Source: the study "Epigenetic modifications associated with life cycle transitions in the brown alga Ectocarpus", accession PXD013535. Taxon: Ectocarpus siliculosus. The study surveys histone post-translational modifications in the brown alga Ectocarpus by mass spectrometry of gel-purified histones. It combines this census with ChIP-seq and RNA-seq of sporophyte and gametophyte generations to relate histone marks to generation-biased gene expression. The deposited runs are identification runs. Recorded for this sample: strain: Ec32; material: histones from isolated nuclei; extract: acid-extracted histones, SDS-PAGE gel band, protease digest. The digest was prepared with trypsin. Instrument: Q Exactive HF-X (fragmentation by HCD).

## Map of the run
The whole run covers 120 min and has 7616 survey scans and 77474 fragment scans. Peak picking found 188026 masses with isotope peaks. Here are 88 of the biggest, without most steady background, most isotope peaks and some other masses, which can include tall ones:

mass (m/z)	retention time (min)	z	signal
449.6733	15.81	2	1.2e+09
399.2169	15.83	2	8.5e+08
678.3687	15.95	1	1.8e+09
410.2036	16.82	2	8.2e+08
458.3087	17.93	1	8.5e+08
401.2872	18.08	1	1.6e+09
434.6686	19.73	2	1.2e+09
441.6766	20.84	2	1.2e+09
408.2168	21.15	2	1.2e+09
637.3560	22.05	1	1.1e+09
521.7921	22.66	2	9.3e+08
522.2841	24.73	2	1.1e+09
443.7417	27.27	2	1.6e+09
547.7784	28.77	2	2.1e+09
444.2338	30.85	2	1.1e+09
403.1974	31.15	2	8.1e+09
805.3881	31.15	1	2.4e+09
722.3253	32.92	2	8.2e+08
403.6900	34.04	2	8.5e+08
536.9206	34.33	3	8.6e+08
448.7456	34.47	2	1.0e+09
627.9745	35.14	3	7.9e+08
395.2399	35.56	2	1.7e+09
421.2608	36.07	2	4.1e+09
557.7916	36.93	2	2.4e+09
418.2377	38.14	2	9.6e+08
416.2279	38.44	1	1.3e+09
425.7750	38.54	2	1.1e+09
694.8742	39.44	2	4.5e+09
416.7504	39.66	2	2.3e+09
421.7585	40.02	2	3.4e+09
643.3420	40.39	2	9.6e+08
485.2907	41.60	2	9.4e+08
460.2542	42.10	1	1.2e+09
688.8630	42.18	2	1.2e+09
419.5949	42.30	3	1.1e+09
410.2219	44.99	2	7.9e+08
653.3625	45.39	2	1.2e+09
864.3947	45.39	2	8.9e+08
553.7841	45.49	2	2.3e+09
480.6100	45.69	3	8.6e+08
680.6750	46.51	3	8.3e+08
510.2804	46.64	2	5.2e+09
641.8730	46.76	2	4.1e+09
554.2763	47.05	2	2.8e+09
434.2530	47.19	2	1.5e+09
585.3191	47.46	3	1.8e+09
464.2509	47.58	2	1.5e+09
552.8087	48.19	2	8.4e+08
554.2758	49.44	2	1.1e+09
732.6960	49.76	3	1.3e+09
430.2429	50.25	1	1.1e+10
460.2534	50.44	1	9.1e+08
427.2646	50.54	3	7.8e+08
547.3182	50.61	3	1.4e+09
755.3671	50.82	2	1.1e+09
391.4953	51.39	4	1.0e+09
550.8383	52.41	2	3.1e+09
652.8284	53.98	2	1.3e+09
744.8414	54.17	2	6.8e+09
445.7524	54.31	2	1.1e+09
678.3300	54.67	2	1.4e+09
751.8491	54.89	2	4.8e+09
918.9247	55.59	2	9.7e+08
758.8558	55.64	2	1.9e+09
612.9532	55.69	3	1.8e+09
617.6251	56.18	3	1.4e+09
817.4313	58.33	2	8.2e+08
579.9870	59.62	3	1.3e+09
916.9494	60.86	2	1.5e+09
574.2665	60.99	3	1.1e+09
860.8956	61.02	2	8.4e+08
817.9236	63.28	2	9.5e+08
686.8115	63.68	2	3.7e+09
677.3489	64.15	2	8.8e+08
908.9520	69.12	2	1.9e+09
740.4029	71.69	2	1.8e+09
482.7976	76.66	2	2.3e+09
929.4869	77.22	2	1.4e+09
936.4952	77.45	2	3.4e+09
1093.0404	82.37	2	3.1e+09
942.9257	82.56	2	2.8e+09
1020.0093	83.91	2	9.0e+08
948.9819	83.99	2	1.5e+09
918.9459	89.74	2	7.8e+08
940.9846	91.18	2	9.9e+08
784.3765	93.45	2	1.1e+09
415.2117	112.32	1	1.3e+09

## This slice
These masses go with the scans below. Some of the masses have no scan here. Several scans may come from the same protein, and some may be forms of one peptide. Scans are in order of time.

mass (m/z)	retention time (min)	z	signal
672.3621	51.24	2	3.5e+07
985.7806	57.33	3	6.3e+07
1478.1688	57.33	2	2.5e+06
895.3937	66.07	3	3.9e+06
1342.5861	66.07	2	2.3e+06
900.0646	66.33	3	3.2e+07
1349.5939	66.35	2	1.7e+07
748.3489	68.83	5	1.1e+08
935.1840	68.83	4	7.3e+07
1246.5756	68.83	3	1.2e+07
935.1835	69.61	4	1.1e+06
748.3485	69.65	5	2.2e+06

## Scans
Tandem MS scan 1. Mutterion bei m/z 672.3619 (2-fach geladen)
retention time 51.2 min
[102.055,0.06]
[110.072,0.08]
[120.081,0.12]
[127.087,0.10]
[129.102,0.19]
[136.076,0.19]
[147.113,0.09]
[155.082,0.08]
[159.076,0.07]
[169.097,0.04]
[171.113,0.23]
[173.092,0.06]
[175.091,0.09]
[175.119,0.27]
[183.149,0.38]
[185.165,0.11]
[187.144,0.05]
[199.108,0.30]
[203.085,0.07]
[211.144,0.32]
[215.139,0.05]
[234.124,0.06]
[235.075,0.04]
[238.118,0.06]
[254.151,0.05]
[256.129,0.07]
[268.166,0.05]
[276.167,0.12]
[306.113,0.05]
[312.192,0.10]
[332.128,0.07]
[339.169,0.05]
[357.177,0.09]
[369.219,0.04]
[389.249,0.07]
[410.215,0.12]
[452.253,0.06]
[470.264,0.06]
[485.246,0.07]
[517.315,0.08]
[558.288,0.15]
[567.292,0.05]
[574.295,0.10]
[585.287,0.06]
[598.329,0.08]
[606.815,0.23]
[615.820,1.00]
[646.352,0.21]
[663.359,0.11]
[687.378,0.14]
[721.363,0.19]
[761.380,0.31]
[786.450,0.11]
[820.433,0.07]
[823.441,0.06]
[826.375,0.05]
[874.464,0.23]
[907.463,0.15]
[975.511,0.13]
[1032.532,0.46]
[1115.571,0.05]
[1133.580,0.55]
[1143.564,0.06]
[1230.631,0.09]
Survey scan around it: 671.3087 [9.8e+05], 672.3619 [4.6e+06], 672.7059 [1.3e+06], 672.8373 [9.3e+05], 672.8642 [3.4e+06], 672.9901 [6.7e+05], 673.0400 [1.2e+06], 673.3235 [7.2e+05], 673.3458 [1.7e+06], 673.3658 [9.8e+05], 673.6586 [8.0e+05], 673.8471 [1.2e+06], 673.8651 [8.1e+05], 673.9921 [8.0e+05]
Suggested sequence: LPTGTLDEQITR
Est. probability: 99%
From: Uncharacterized protein (Esi_0103_0021, D8LCE7)
Peak assignments: imm E 102.06, internal-TG 159.08, internal-PT-CO 171.11, y1 175.12, a2 183.15, internal-TL-CO 187.14, internal-PT 199.11, b2 211.14, internal-TL 215.14, internal-PTG-H2O 238.12, internal-PTG 256.13, y2 276.17, b3 312.19, internal-PTGT 357.18, y3 389.25, b5-H2O 452.25, b5 470.26, y4 517.32, y10-H2O²⁺ 558.29, y10²⁺ 567.29, internal-PTGTLD 585.29, y11-H2O²⁺ 606.82, y11²⁺ 615.82, y5 646.35, precursor-H2O²⁺ 663.36, y6 761.38, y7 874.46, y8 975.51, y9 1032.53, y10-H2O 1115.57, y10 1133.58, y11 1230.63

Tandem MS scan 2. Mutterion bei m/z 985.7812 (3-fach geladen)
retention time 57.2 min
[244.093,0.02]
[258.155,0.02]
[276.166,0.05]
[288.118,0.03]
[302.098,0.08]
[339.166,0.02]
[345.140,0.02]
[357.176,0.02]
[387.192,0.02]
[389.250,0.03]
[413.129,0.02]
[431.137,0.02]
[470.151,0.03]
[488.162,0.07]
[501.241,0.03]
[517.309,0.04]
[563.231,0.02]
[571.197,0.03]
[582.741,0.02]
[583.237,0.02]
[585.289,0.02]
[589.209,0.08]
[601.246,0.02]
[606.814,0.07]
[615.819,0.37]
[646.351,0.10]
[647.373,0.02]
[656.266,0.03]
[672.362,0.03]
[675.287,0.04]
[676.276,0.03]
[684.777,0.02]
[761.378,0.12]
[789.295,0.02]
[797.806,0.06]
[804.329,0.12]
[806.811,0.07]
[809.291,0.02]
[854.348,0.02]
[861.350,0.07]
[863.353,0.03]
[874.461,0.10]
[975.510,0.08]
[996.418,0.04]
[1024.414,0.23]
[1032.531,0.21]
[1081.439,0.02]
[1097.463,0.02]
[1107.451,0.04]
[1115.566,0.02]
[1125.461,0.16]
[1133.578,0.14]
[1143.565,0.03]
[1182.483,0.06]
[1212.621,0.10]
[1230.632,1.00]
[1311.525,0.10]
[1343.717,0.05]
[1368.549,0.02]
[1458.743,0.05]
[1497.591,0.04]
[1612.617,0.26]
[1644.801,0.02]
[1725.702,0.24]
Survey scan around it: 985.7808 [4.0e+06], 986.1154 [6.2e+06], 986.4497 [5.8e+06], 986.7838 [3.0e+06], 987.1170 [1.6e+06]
Compared with scan 1, the neutral mass is about 1611.61 Da heavier. The peaks in common include scan 1's y5, y6, y7, y8, y9, y10, y11 and y11²⁺.
Suggested sequence: TRENC[Propionamide]EGYTGEGEDLPTGTLDEQITR
Est. probability: 90%
From: Uncharacterized protein (Esi_0103_0021, D8LCE7)
Peak assignments: internal-EN 244.09, b2 258.16, y2 276.17, internal-TGE 288.12, internal-GED 302.10, internal-TGEG 345.14, internal-PTGT 357.18, y3 389.25, internal-EGED 431.14, b4 501.24, y4 517.31, b9²⁺ 563.23, b10-H2O²⁺ 582.74, b10-NH3²⁺ 583.24, internal-PTGTLD 585.29, y11-H2O²⁺ 606.81, y11²⁺ 615.82, y5 646.35, b11²⁺ 656.27, y12²⁺ 672.36, b5 675.29, b12²⁺ 684.78, y6 761.38, b14-H2O²⁺ 797.81, b6 804.33, b14²⁺ 806.81, b15-H2O²⁺ 854.35, b7 861.35, b15²⁺ 863.35, y7 874.46, y8 975.51, a8 996.42, b8 1024.41, y9 1032.53, a9 1097.46, b9-H2O 1107.45, y10-H2O 1115.57, b9 1125.46, y10 1133.58, b10 1182.48, y11-H2O 1212.62, y11 1230.63, b11 1311.53, y12 1343.72, b12 1368.55, y13 1458.74, b13 1497.59, b14 1612.62, y15 1644.80, b15 1725.70

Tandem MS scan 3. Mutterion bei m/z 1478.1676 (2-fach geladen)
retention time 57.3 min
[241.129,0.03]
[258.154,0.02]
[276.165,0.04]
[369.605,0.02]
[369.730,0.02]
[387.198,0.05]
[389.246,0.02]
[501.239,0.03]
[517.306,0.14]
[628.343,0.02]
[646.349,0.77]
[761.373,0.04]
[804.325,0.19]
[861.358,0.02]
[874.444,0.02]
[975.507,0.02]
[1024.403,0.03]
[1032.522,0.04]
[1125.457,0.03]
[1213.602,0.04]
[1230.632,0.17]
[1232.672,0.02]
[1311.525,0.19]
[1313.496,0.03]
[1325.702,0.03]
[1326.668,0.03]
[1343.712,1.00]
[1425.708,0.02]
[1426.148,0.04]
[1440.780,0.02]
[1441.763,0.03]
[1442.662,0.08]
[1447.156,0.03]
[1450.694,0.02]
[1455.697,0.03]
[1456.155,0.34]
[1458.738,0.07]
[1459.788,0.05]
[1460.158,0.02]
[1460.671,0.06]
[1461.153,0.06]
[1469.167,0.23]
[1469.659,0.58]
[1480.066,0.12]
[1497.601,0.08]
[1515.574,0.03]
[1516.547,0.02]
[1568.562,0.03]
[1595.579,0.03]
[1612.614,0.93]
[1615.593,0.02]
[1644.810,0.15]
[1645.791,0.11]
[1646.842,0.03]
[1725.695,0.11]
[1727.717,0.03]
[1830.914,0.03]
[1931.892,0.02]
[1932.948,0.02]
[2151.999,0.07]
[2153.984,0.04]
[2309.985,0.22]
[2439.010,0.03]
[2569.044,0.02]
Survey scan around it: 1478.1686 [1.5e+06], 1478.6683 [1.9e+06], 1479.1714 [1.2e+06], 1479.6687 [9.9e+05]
Same neutral mass as scan 2, in a different charge state and at about the same time. Shared peaks include scan 2's y5, y6, y8, y9, y11, y12, y13 and y15.
Suggested sequence: TRENC[Propionamide]EGYTGEGEDLPTGTLDEQITR
Est. probability: 75%
Alternative assignments: other, probability 25%
From: Uncharacterized protein (Esi_0103_0021, D8LCE7), if the peptide is right
Peak assignments: b2-NH3 241.13, b2 258.15, y2 276.17, b3 387.20, y3 389.25, b4 501.24, y4 517.31, y5-H2O 628.34, y5 646.35, y6 761.37, b6 804.33, b7 861.36, y8 975.51, b8 1024.40, y9 1032.52, b9 1125.46, y11-NH3 1213.60, y11 1230.63, b11 1311.53, y12-H2O 1325.70, y12-NH3 1326.67, y12 1343.71, y13 1458.74, precursor-H2O²⁺ 1469.17, precursor-NH3²⁺ 1469.66, b13 1497.60, b14-NH3 1595.58, b14 1612.61, y15 1644.81, b15 1725.70, y18 1931.89, y20 2152.00, b21 2309.99, b22 2439.01

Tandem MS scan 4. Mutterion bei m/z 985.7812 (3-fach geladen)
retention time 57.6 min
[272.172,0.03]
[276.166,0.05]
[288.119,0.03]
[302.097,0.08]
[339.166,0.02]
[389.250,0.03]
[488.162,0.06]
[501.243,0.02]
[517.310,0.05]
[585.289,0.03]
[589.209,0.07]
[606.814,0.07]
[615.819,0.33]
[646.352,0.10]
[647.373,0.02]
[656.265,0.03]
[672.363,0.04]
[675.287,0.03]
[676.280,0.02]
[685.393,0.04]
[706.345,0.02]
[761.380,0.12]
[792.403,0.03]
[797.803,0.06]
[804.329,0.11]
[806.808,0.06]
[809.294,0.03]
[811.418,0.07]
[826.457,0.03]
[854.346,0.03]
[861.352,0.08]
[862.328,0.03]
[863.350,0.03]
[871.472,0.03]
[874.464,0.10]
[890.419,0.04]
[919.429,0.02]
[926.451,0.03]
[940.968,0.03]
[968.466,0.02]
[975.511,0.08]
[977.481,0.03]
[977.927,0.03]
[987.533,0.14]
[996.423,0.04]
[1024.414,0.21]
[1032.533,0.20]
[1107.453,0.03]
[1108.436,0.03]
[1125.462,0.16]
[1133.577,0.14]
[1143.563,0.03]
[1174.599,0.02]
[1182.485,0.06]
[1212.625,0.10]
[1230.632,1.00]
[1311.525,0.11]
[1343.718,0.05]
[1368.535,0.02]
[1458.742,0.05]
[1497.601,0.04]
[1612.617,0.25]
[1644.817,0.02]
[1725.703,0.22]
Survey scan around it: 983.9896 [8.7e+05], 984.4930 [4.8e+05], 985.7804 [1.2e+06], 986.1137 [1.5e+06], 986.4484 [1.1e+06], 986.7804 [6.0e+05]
Same precursor as scan 2 and at about the same time. Shared peaks include scan 2's y9, y10, y11, y11²⁺, y12, y12²⁺, y13 and y15.
Suggested sequence: TRENC[Propionamide]EGYTGEGEDLPTGTLDEQITR
Est. probability: 90%
From: Uncharacterized protein (Esi_0103_0021, D8LCE7)
Peak assignments: y2 276.17, internal-TGE 288.12, internal-GED 302.10, y3 389.25, b4 501.24, y4 517.31, internal-PTGTLD 585.29, y11-H2O²⁺ 606.81, y11²⁺ 615.82, y5 646.35, b11²⁺ 656.27, y12²⁺ 672.36, b5 675.29, y6 761.38, b14-H2O²⁺ 797.80, b6 804.33, b14²⁺ 806.81, b15-H2O²⁺ 854.35, b7 861.35, b15²⁺ 863.35, y7 874.46, y8 975.51, a8 996.42, b8 1024.41, y9 1032.53, b9-H2O 1107.45, b9-NH3 1108.44, b9 1125.46, y10 1133.58, b10 1182.49, y11-H2O 1212.63, y11 1230.63, b11 1311.53, y12 1343.72, y13 1458.74, b13 1497.60, b14 1612.62, y15 1644.82, b15 1725.70

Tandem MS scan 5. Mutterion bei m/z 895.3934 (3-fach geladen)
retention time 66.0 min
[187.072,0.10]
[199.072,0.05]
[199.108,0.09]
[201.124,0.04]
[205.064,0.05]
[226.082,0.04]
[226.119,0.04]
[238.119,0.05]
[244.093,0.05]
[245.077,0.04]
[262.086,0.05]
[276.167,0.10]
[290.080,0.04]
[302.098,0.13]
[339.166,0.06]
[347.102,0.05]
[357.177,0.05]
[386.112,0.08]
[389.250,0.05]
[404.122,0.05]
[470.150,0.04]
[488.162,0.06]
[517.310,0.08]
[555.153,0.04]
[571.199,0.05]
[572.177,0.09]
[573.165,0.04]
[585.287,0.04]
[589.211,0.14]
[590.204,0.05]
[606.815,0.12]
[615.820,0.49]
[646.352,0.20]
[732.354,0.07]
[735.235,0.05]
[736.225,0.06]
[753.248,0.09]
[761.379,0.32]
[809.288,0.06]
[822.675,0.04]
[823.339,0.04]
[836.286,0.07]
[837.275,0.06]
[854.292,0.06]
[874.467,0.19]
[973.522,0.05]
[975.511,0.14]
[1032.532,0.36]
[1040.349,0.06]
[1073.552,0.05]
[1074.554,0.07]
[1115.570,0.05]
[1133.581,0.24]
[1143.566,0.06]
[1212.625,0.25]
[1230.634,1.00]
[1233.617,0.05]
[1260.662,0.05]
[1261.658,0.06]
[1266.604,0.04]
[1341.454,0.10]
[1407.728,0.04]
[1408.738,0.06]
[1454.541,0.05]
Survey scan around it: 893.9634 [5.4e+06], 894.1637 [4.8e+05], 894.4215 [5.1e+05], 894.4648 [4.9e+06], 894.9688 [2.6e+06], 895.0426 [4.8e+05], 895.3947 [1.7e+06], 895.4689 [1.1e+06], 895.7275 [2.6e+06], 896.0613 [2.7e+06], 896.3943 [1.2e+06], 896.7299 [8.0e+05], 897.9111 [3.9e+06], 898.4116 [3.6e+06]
Relative to scan 1, this peptide measures about 1340.45 Da heavier. Recurring here: scan 1's y5, y6, y7, y8, y9, y10, y11 and y11²⁺.
Suggested sequence: ENC[Carbamidomethyl]EGYTGEGEDLPTGTLDEQITR
Est. probability: 99%
From: Uncharacterized protein (Esi_0103_0021, D8LCE7)
Peak assignments: internal-EG 187.07, internal-PT 199.11, b2-H2O 226.08, b2 244.09, internal-ED 245.08, internal-C[Carbamidomethyl]E-CO 262.09, y2 276.17, internal-C[Carbamidomethyl]E 290.08, internal-GED 302.10, internal-C[Carbamidomethyl]EG 347.10, internal-PTGT 357.18, b3-H2O 386.11, y3 389.25, b3 404.12, y4 517.31, b5-H2O 572.18, b5-NH3 573.17, internal-PTGTLD 585.29, y11-H2O²⁺ 606.82, y11²⁺ 615.82, y5 646.35, b6-H2O 735.24, b6-NH3 736.23, b6 753.25, y6 761.38, b7-H2O 836.29, b7-NH3 837.28, b7 854.29, y7 874.47, y8 975.51, y9 1032.53, y10-H2O 1115.57, y10 1133.58, y11-H2O 1212.63, y11 1230.63, b12 1341.45, b13 1454.54

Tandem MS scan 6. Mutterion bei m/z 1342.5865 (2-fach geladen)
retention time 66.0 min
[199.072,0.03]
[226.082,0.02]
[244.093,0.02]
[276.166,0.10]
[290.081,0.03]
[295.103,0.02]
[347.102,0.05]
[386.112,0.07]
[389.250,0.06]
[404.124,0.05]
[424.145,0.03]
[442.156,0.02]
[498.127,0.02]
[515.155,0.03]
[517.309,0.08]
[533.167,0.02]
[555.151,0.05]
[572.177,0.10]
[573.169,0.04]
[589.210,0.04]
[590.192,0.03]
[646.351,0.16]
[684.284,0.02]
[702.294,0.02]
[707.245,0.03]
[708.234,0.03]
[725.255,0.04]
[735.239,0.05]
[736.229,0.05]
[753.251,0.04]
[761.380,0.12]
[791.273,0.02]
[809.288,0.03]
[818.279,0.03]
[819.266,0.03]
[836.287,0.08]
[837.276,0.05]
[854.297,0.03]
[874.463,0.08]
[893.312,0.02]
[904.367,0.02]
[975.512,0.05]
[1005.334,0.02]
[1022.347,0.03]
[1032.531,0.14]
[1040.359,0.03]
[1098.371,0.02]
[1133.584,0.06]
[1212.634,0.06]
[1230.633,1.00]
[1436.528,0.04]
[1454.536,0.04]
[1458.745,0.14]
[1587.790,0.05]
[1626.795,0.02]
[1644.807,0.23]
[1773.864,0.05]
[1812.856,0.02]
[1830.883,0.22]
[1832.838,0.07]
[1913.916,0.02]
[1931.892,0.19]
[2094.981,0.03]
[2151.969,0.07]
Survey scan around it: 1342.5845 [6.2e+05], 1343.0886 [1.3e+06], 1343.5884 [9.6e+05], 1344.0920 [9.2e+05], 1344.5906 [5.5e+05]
Same neutral mass as scan 5, in a different charge state and at about the same time. The peaks in common include scan 5's y4, y5, y6, y7, y8, y9, y10 and y11.
Suggested sequence: ENC[Carbamidomethyl]EGYTGEGEDLPTGTLDEQITR
Est. probability: 99%
From: Uncharacterized protein (Esi_0103_0021, D8LCE7)
Peak assignments: b2-H2O 226.08, b2 244.09, y2 276.17, internal-C[Carbamidomethyl]E 290.08, internal-C[Carbamidomethyl]EG 347.10, b3-H2O 386.11, y3 389.25, b3 404.12, b4-H2O 515.16, y4 517.31, b4 533.17, b5-H2O 572.18, b5 590.19, y5 646.35, a6 725.26, b6-H2O 735.24, b6-NH3 736.23, b6 753.25, y6 761.38, b7-H2O 836.29, b7-NH3 837.28, b7 854.30, y7 874.46, b8-H2O 893.31, y8 975.51, b9-H2O 1022.35, y9 1032.53, b9 1040.36, y10 1133.58, y11 1230.63, b13-H2O 1436.53, b13 1454.54, y13 1458.75, y14 1587.79, y15-H2O 1626.80, y15 1644.81, y16 1773.86, y17-H2O 1812.86, y17 1830.88, y18-H2O 1913.92, y19 2094.98

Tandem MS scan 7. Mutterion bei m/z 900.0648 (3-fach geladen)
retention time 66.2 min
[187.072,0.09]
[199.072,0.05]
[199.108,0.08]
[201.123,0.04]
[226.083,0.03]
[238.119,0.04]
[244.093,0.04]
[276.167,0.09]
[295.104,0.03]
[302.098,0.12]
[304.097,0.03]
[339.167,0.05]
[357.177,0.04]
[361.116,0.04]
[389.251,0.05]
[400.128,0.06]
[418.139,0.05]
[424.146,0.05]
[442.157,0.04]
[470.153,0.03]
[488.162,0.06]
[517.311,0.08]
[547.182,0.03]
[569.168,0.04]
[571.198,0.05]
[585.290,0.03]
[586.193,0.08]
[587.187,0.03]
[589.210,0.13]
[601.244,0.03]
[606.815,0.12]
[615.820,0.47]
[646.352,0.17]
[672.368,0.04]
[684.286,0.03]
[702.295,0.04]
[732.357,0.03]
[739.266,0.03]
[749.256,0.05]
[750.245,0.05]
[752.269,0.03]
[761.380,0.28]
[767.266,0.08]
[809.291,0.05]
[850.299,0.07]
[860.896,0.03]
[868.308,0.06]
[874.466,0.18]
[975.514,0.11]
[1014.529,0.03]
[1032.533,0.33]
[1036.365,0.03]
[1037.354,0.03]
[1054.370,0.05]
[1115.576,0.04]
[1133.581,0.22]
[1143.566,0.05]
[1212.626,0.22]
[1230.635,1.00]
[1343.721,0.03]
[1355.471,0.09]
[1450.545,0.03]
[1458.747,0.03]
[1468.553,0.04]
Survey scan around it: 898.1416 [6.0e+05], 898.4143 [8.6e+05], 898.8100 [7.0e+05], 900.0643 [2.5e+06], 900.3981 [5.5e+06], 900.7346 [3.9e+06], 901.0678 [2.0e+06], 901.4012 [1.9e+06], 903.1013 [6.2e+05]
Relative to scan 6, this peptide measures about 14.01 Da heavier. The peaks in common include that scan's y5, y6, y7, y8, y9, y10, y11 and y13. Moved by the same mass: that scan's b3 to 418.14, b4 to 547.18, b6 to 767.27, b7 to 868.31, b9 to 1054.37.
Suggested sequence: ENC[Propionamide]EGYTGEGEDLPTGTLDEQITR
Est. probability: 90%
From: Uncharacterized protein (Esi_0103_0021, D8LCE7)
Peak assignments: internal-EG 187.07, internal-PT 199.11, b2-H2O 226.08, b2 244.09, y2 276.17, internal-GED 302.10, internal-C[Propionamide]E 304.10, internal-PTGT 357.18, internal-C[Propionamide]EG 361.12, y3 389.25, b3-H2O 400.13, b3 418.14, y4 517.31, b4 547.18, internal-PTGTLD 585.29, b5-H2O 586.19, y11-H2O²⁺ 606.82, y11²⁺ 615.82, y5 646.35, y12²⁺ 672.37, b6-H2O 749.26, b6-NH3 750.25, y6 761.38, b6 767.27, b7-H2O 850.30, b7 868.31, y7 874.47, y8 975.51, y9-H2O 1014.53, y9 1032.53, b9-H2O 1036.37, b9-NH3 1037.35, b9 1054.37, y10-H2O 1115.58, y10 1133.58, y11-H2O 1212.63, y11 1230.64, y12 1343.72, b12 1355.47, b13-H2O 1450.55, y13 1458.75, b13 1468.55

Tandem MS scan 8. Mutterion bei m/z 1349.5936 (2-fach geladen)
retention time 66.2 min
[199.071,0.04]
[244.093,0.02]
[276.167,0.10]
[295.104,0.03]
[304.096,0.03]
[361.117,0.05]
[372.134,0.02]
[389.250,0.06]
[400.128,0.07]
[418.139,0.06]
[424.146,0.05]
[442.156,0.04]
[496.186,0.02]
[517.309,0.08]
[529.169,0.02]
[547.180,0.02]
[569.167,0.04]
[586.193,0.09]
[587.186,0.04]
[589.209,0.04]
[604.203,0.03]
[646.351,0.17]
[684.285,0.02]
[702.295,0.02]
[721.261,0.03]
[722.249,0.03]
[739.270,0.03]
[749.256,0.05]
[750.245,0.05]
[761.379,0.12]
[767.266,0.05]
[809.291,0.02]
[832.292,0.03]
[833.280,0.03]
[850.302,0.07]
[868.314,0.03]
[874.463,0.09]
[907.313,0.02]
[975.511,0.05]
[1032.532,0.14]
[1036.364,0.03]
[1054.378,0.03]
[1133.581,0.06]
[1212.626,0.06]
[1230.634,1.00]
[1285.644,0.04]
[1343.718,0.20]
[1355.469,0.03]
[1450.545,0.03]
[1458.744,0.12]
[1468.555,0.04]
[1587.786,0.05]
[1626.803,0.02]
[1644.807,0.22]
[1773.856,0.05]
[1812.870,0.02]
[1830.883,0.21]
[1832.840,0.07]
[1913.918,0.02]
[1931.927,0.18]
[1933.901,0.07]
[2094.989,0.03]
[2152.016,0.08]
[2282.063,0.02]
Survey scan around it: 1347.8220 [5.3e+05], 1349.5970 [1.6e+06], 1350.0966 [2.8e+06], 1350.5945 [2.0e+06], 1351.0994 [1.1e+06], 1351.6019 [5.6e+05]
The same neutral mass as scan 7, at another charge and at about the same time. The peaks in common include scan 7's y6, y7, y8, y9, y10, y11, y12 and y13.
Suggested sequence: ENC[Propionamide]EGYTGEGEDLPTGTLDEQITR
Est. probability: 90%
From: Uncharacterized protein (Esi_0103_0021, D8LCE7)
Peak assignments: b2 244.09, y2 276.17, internal-C[Propionamide]E 304.10, internal-C[Propionamide]EG 361.12, y3 389.25, b3-H2O 400.13, b3 418.14, y4 517.31, b4-H2O 529.17, b4 547.18, b5-H2O 586.19, b5 604.20, y5 646.35, a6 739.27, b6-H2O 749.26, b6-NH3 750.25, y6 761.38, b6 767.27, b7-H2O 850.30, b7 868.31, y7 874.46, y8 975.51, y9 1032.53, b9-H2O 1036.36, b9 1054.38, y10 1133.58, y11-H2O 1212.63, y11 1230.63, y12 1343.72, b12 1355.47, b13-H2O 1450.55, y13 1458.74, b13 1468.56, y14 1587.79, y15-H2O 1626.80, y15 1644.81, y16 1773.86, y17-H2O 1812.87, y17 1830.88, y18-H2O 1913.92, y18 1931.93, y19 2094.99, y20 2152.02

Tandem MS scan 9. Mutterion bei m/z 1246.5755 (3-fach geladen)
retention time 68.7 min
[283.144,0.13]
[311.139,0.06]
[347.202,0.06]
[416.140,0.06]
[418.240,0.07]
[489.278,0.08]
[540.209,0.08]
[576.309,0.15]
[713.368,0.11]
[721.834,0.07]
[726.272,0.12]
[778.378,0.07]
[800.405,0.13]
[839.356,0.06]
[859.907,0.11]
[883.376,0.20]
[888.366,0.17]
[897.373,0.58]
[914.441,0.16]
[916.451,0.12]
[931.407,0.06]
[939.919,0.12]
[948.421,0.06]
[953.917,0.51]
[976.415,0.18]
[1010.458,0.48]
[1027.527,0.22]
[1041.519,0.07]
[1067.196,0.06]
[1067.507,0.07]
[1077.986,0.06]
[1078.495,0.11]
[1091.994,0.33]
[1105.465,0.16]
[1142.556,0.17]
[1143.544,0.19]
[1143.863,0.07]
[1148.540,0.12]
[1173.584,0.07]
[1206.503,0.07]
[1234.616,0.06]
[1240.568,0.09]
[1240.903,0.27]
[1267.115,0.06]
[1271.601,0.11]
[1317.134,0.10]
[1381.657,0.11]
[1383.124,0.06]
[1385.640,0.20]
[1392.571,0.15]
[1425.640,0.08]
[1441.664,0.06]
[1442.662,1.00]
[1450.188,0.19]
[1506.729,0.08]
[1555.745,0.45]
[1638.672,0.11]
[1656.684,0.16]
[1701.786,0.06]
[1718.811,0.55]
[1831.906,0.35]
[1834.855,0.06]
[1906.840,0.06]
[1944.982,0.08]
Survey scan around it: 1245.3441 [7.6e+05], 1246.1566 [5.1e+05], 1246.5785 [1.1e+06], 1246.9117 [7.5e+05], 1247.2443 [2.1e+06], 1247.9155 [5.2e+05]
Suggested sequence: YFNDADLHETADYTHIIYIGNEDLNSHSAATAR
Est. probability: 99%
From: Uncharacterized protein (Esi_0103_0021, D8LCE7)
Peak assignments: a2 283.14, b2 311.14, y3 347.20, internal-NDAD 416.14, y4 418.24, y5 489.28, b4 540.21, y6 576.31, y7 713.37, y14²⁺ 721.83, b6 726.27, y15²⁺ 778.38, y8 800.41, b7 839.36, y16²⁺ 859.91, b15-H2O²⁺ 888.37, b15²⁺ 897.37, y9 914.44, y17²⁺ 916.45, a8 948.42, b16²⁺ 953.92, b8 976.42, b17²⁺ 1010.46, y10 1027.53, y19²⁺ 1041.52, b18²⁺ 1091.99, b9 1105.47, y11 1142.56, b19²⁺ 1148.54, y21²⁺ 1173.58, b10 1206.50, precursor-H2O³⁺ 1240.57, precursor-NH3³⁺ 1240.90, y12 1271.60, y24²⁺ 1317.13, y25²⁺ 1381.66, y13 1385.64, b12 1392.57, y14-NH3 1425.64, y26-NH3²⁺ 1441.66, y14 1442.66, y26²⁺ 1450.19, y27²⁺ 1506.73, y15 1555.75, b14-H2O 1638.67, b14 1656.68, y16-NH3 1701.79, y16 1718.81, y17 1831.91, b16 1906.84, y18 1944.98

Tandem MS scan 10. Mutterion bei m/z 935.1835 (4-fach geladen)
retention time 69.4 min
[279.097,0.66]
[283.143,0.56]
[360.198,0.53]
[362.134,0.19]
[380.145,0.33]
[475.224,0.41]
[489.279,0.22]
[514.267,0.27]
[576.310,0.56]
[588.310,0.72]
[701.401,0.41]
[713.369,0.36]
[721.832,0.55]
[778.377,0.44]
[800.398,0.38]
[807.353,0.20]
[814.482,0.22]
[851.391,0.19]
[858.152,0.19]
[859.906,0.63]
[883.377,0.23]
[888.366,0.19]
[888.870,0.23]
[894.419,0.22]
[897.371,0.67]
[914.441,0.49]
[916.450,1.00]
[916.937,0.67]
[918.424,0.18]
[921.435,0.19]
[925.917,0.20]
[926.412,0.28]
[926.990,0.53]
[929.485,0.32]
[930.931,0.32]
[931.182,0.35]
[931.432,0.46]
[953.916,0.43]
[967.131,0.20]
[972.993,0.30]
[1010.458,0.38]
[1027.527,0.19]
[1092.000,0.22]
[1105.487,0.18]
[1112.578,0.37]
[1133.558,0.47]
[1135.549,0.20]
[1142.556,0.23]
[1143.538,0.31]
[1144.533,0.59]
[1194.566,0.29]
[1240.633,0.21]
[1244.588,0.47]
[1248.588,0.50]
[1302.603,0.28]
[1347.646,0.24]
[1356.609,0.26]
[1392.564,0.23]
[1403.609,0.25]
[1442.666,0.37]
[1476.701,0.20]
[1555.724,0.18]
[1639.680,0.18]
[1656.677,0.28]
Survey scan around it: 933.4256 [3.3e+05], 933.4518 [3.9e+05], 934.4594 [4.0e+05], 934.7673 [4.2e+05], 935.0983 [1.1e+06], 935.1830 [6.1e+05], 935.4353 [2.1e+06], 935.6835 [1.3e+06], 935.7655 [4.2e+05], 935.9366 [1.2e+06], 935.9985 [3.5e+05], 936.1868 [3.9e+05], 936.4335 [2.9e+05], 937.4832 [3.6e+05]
Same neutral mass as scan 9, at another charge. The peaks in common include scan 9's y9, y10, y11, y14, y14²⁺, y15²⁺, y16²⁺ and y17²⁺.
Suggested sequence: YFNDADLHETADYTHIIYIGNEDLNSHSAATAR
Est. probability: 99%
From: Uncharacterized protein (Esi_0103_0021, D8LCE7)
Peak assignments: internal-DY 279.10, a2 283.14, internal-DYT-H2O 362.13, internal-DYT 380.15, y5 489.28, y10²⁺ 514.27, y6 576.31, y7 713.37, y14²⁺ 721.83, y15²⁺ 778.38, y8 800.40, y16-NH3²⁺ 851.39, y16²⁺ 859.91, b15-H2O²⁺ 888.37, b15-NH3²⁺ 888.87, y32⁴⁺ 894.42, b15²⁺ 897.37, y9 914.44, y17²⁺ 916.45, y25³⁺ 921.44, precursor-NH3⁴⁺ 930.93, precursor-NH3⁴⁺+i 931.18, precursor-NH3⁴⁺+2i 931.43, b16²⁺ 953.92, y26³⁺ 967.13, y18²⁺ 972.99, b17²⁺ 1010.46, y10 1027.53, b18²⁺ 1092.00, y11 1142.56, b12 1392.56, y14 1442.67, b14 1656.68

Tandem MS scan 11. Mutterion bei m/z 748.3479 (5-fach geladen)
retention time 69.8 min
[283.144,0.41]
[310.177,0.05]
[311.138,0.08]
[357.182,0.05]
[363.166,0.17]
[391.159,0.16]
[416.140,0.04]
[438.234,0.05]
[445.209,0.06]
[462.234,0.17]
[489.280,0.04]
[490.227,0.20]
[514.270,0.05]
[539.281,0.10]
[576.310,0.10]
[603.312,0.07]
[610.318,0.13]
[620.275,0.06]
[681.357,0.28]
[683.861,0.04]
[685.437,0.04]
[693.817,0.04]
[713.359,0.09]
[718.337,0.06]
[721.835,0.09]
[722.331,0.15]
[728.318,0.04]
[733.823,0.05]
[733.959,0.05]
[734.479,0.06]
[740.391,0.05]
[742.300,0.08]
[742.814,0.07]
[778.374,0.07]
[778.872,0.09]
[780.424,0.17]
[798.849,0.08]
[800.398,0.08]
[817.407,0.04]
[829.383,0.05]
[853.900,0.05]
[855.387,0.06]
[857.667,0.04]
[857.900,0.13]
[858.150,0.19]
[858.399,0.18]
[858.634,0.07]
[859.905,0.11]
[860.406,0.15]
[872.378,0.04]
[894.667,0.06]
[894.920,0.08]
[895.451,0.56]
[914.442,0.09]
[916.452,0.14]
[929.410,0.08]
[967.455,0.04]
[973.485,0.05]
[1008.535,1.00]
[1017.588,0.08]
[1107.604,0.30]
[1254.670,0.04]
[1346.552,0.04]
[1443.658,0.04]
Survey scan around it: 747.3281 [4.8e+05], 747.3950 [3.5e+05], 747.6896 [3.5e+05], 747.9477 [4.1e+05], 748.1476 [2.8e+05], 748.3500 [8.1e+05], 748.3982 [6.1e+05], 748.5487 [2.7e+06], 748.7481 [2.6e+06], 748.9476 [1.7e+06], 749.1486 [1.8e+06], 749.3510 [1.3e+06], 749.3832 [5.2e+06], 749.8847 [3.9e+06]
Same neutral mass as scan 9, at another charge. The peaks in common include scan 9's y6, y7, y8, y9, y14²⁺, y15²⁺, y16²⁺ and y17²⁺.
Suggested sequence: YFNDADLHETADYTHIIYIGNEDLNSHSAATAR
Est. probability: 90%
From: Uncharacterized protein (Esi_0103_0021, D8LCE7)
Peak assignments: a2 283.14, b2 311.14, y7²⁺ 357.18, y5 489.28, y10²⁺ 514.27, y6 576.31, y7 713.36, y14²⁺ 721.84, y14²⁺+i 722.33, b18³⁺ 728.32, y15²⁺ 778.37, y15²⁺+i 778.87, y8 800.40, y16²⁺ 859.91, y16²⁺+i 860.41, y9 914.44, y17²⁺ 916.45

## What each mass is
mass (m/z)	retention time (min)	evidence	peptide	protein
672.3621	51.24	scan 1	LPTGTLDEQITR	Uncharacterized protein (D8LCE7)
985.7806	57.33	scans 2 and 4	TRENC[Propionamide]EGYTGEGEDLPTGTLDEQITR	Uncharacterized protein (D8LCE7)
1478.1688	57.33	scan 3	TRENC[Propionamide]EGYTGEGEDLPTGTLDEQITR (uncertain)	Uncharacterized protein (D8LCE7), if the peptide is right
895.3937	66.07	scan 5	ENC[Carbamidomethyl]EGYTGEGEDLPTGTLDEQITR	Uncharacterized protein (D8LCE7)
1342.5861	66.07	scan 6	ENC[Carbamidomethyl]EGYTGEGEDLPTGTLDEQITR	Uncharacterized protein (D8LCE7)
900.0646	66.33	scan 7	ENC[Propionamide]EGYTGEGEDLPTGTLDEQITR	Uncharacterized protein (D8LCE7)
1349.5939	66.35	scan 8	ENC[Propionamide]EGYTGEGEDLPTGTLDEQITR	Uncharacterized protein (D8LCE7)
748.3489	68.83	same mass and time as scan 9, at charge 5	YFNDADLHETADYTHIIYIGNEDLNSHSAATAR	Uncharacterized protein (D8LCE7)
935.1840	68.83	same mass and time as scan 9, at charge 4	YFNDADLHETADYTHIIYIGNEDLNSHSAATAR	Uncharacterized protein (D8LCE7)
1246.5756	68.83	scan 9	YFNDADLHETADYTHIIYIGNEDLNSHSAATAR	Uncharacterized protein (D8LCE7)
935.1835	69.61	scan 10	YFNDADLHETADYTHIIYIGNEDLNSHSAATAR	Uncharacterized protein (D8LCE7)
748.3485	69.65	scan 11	YFNDADLHETADYTHIIYIGNEDLNSHSAATAR	Uncharacterized protein (D8LCE7)

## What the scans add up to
- Scans 1, 2, 4, 5, 6, 7, 8, 9, 10 and 11: 4 peptides of Uncharacterized protein (Esi_0103_0021, D8LCE7). These scans cover residues 133-191 of its 430 residues. Scan 3 may belong here too.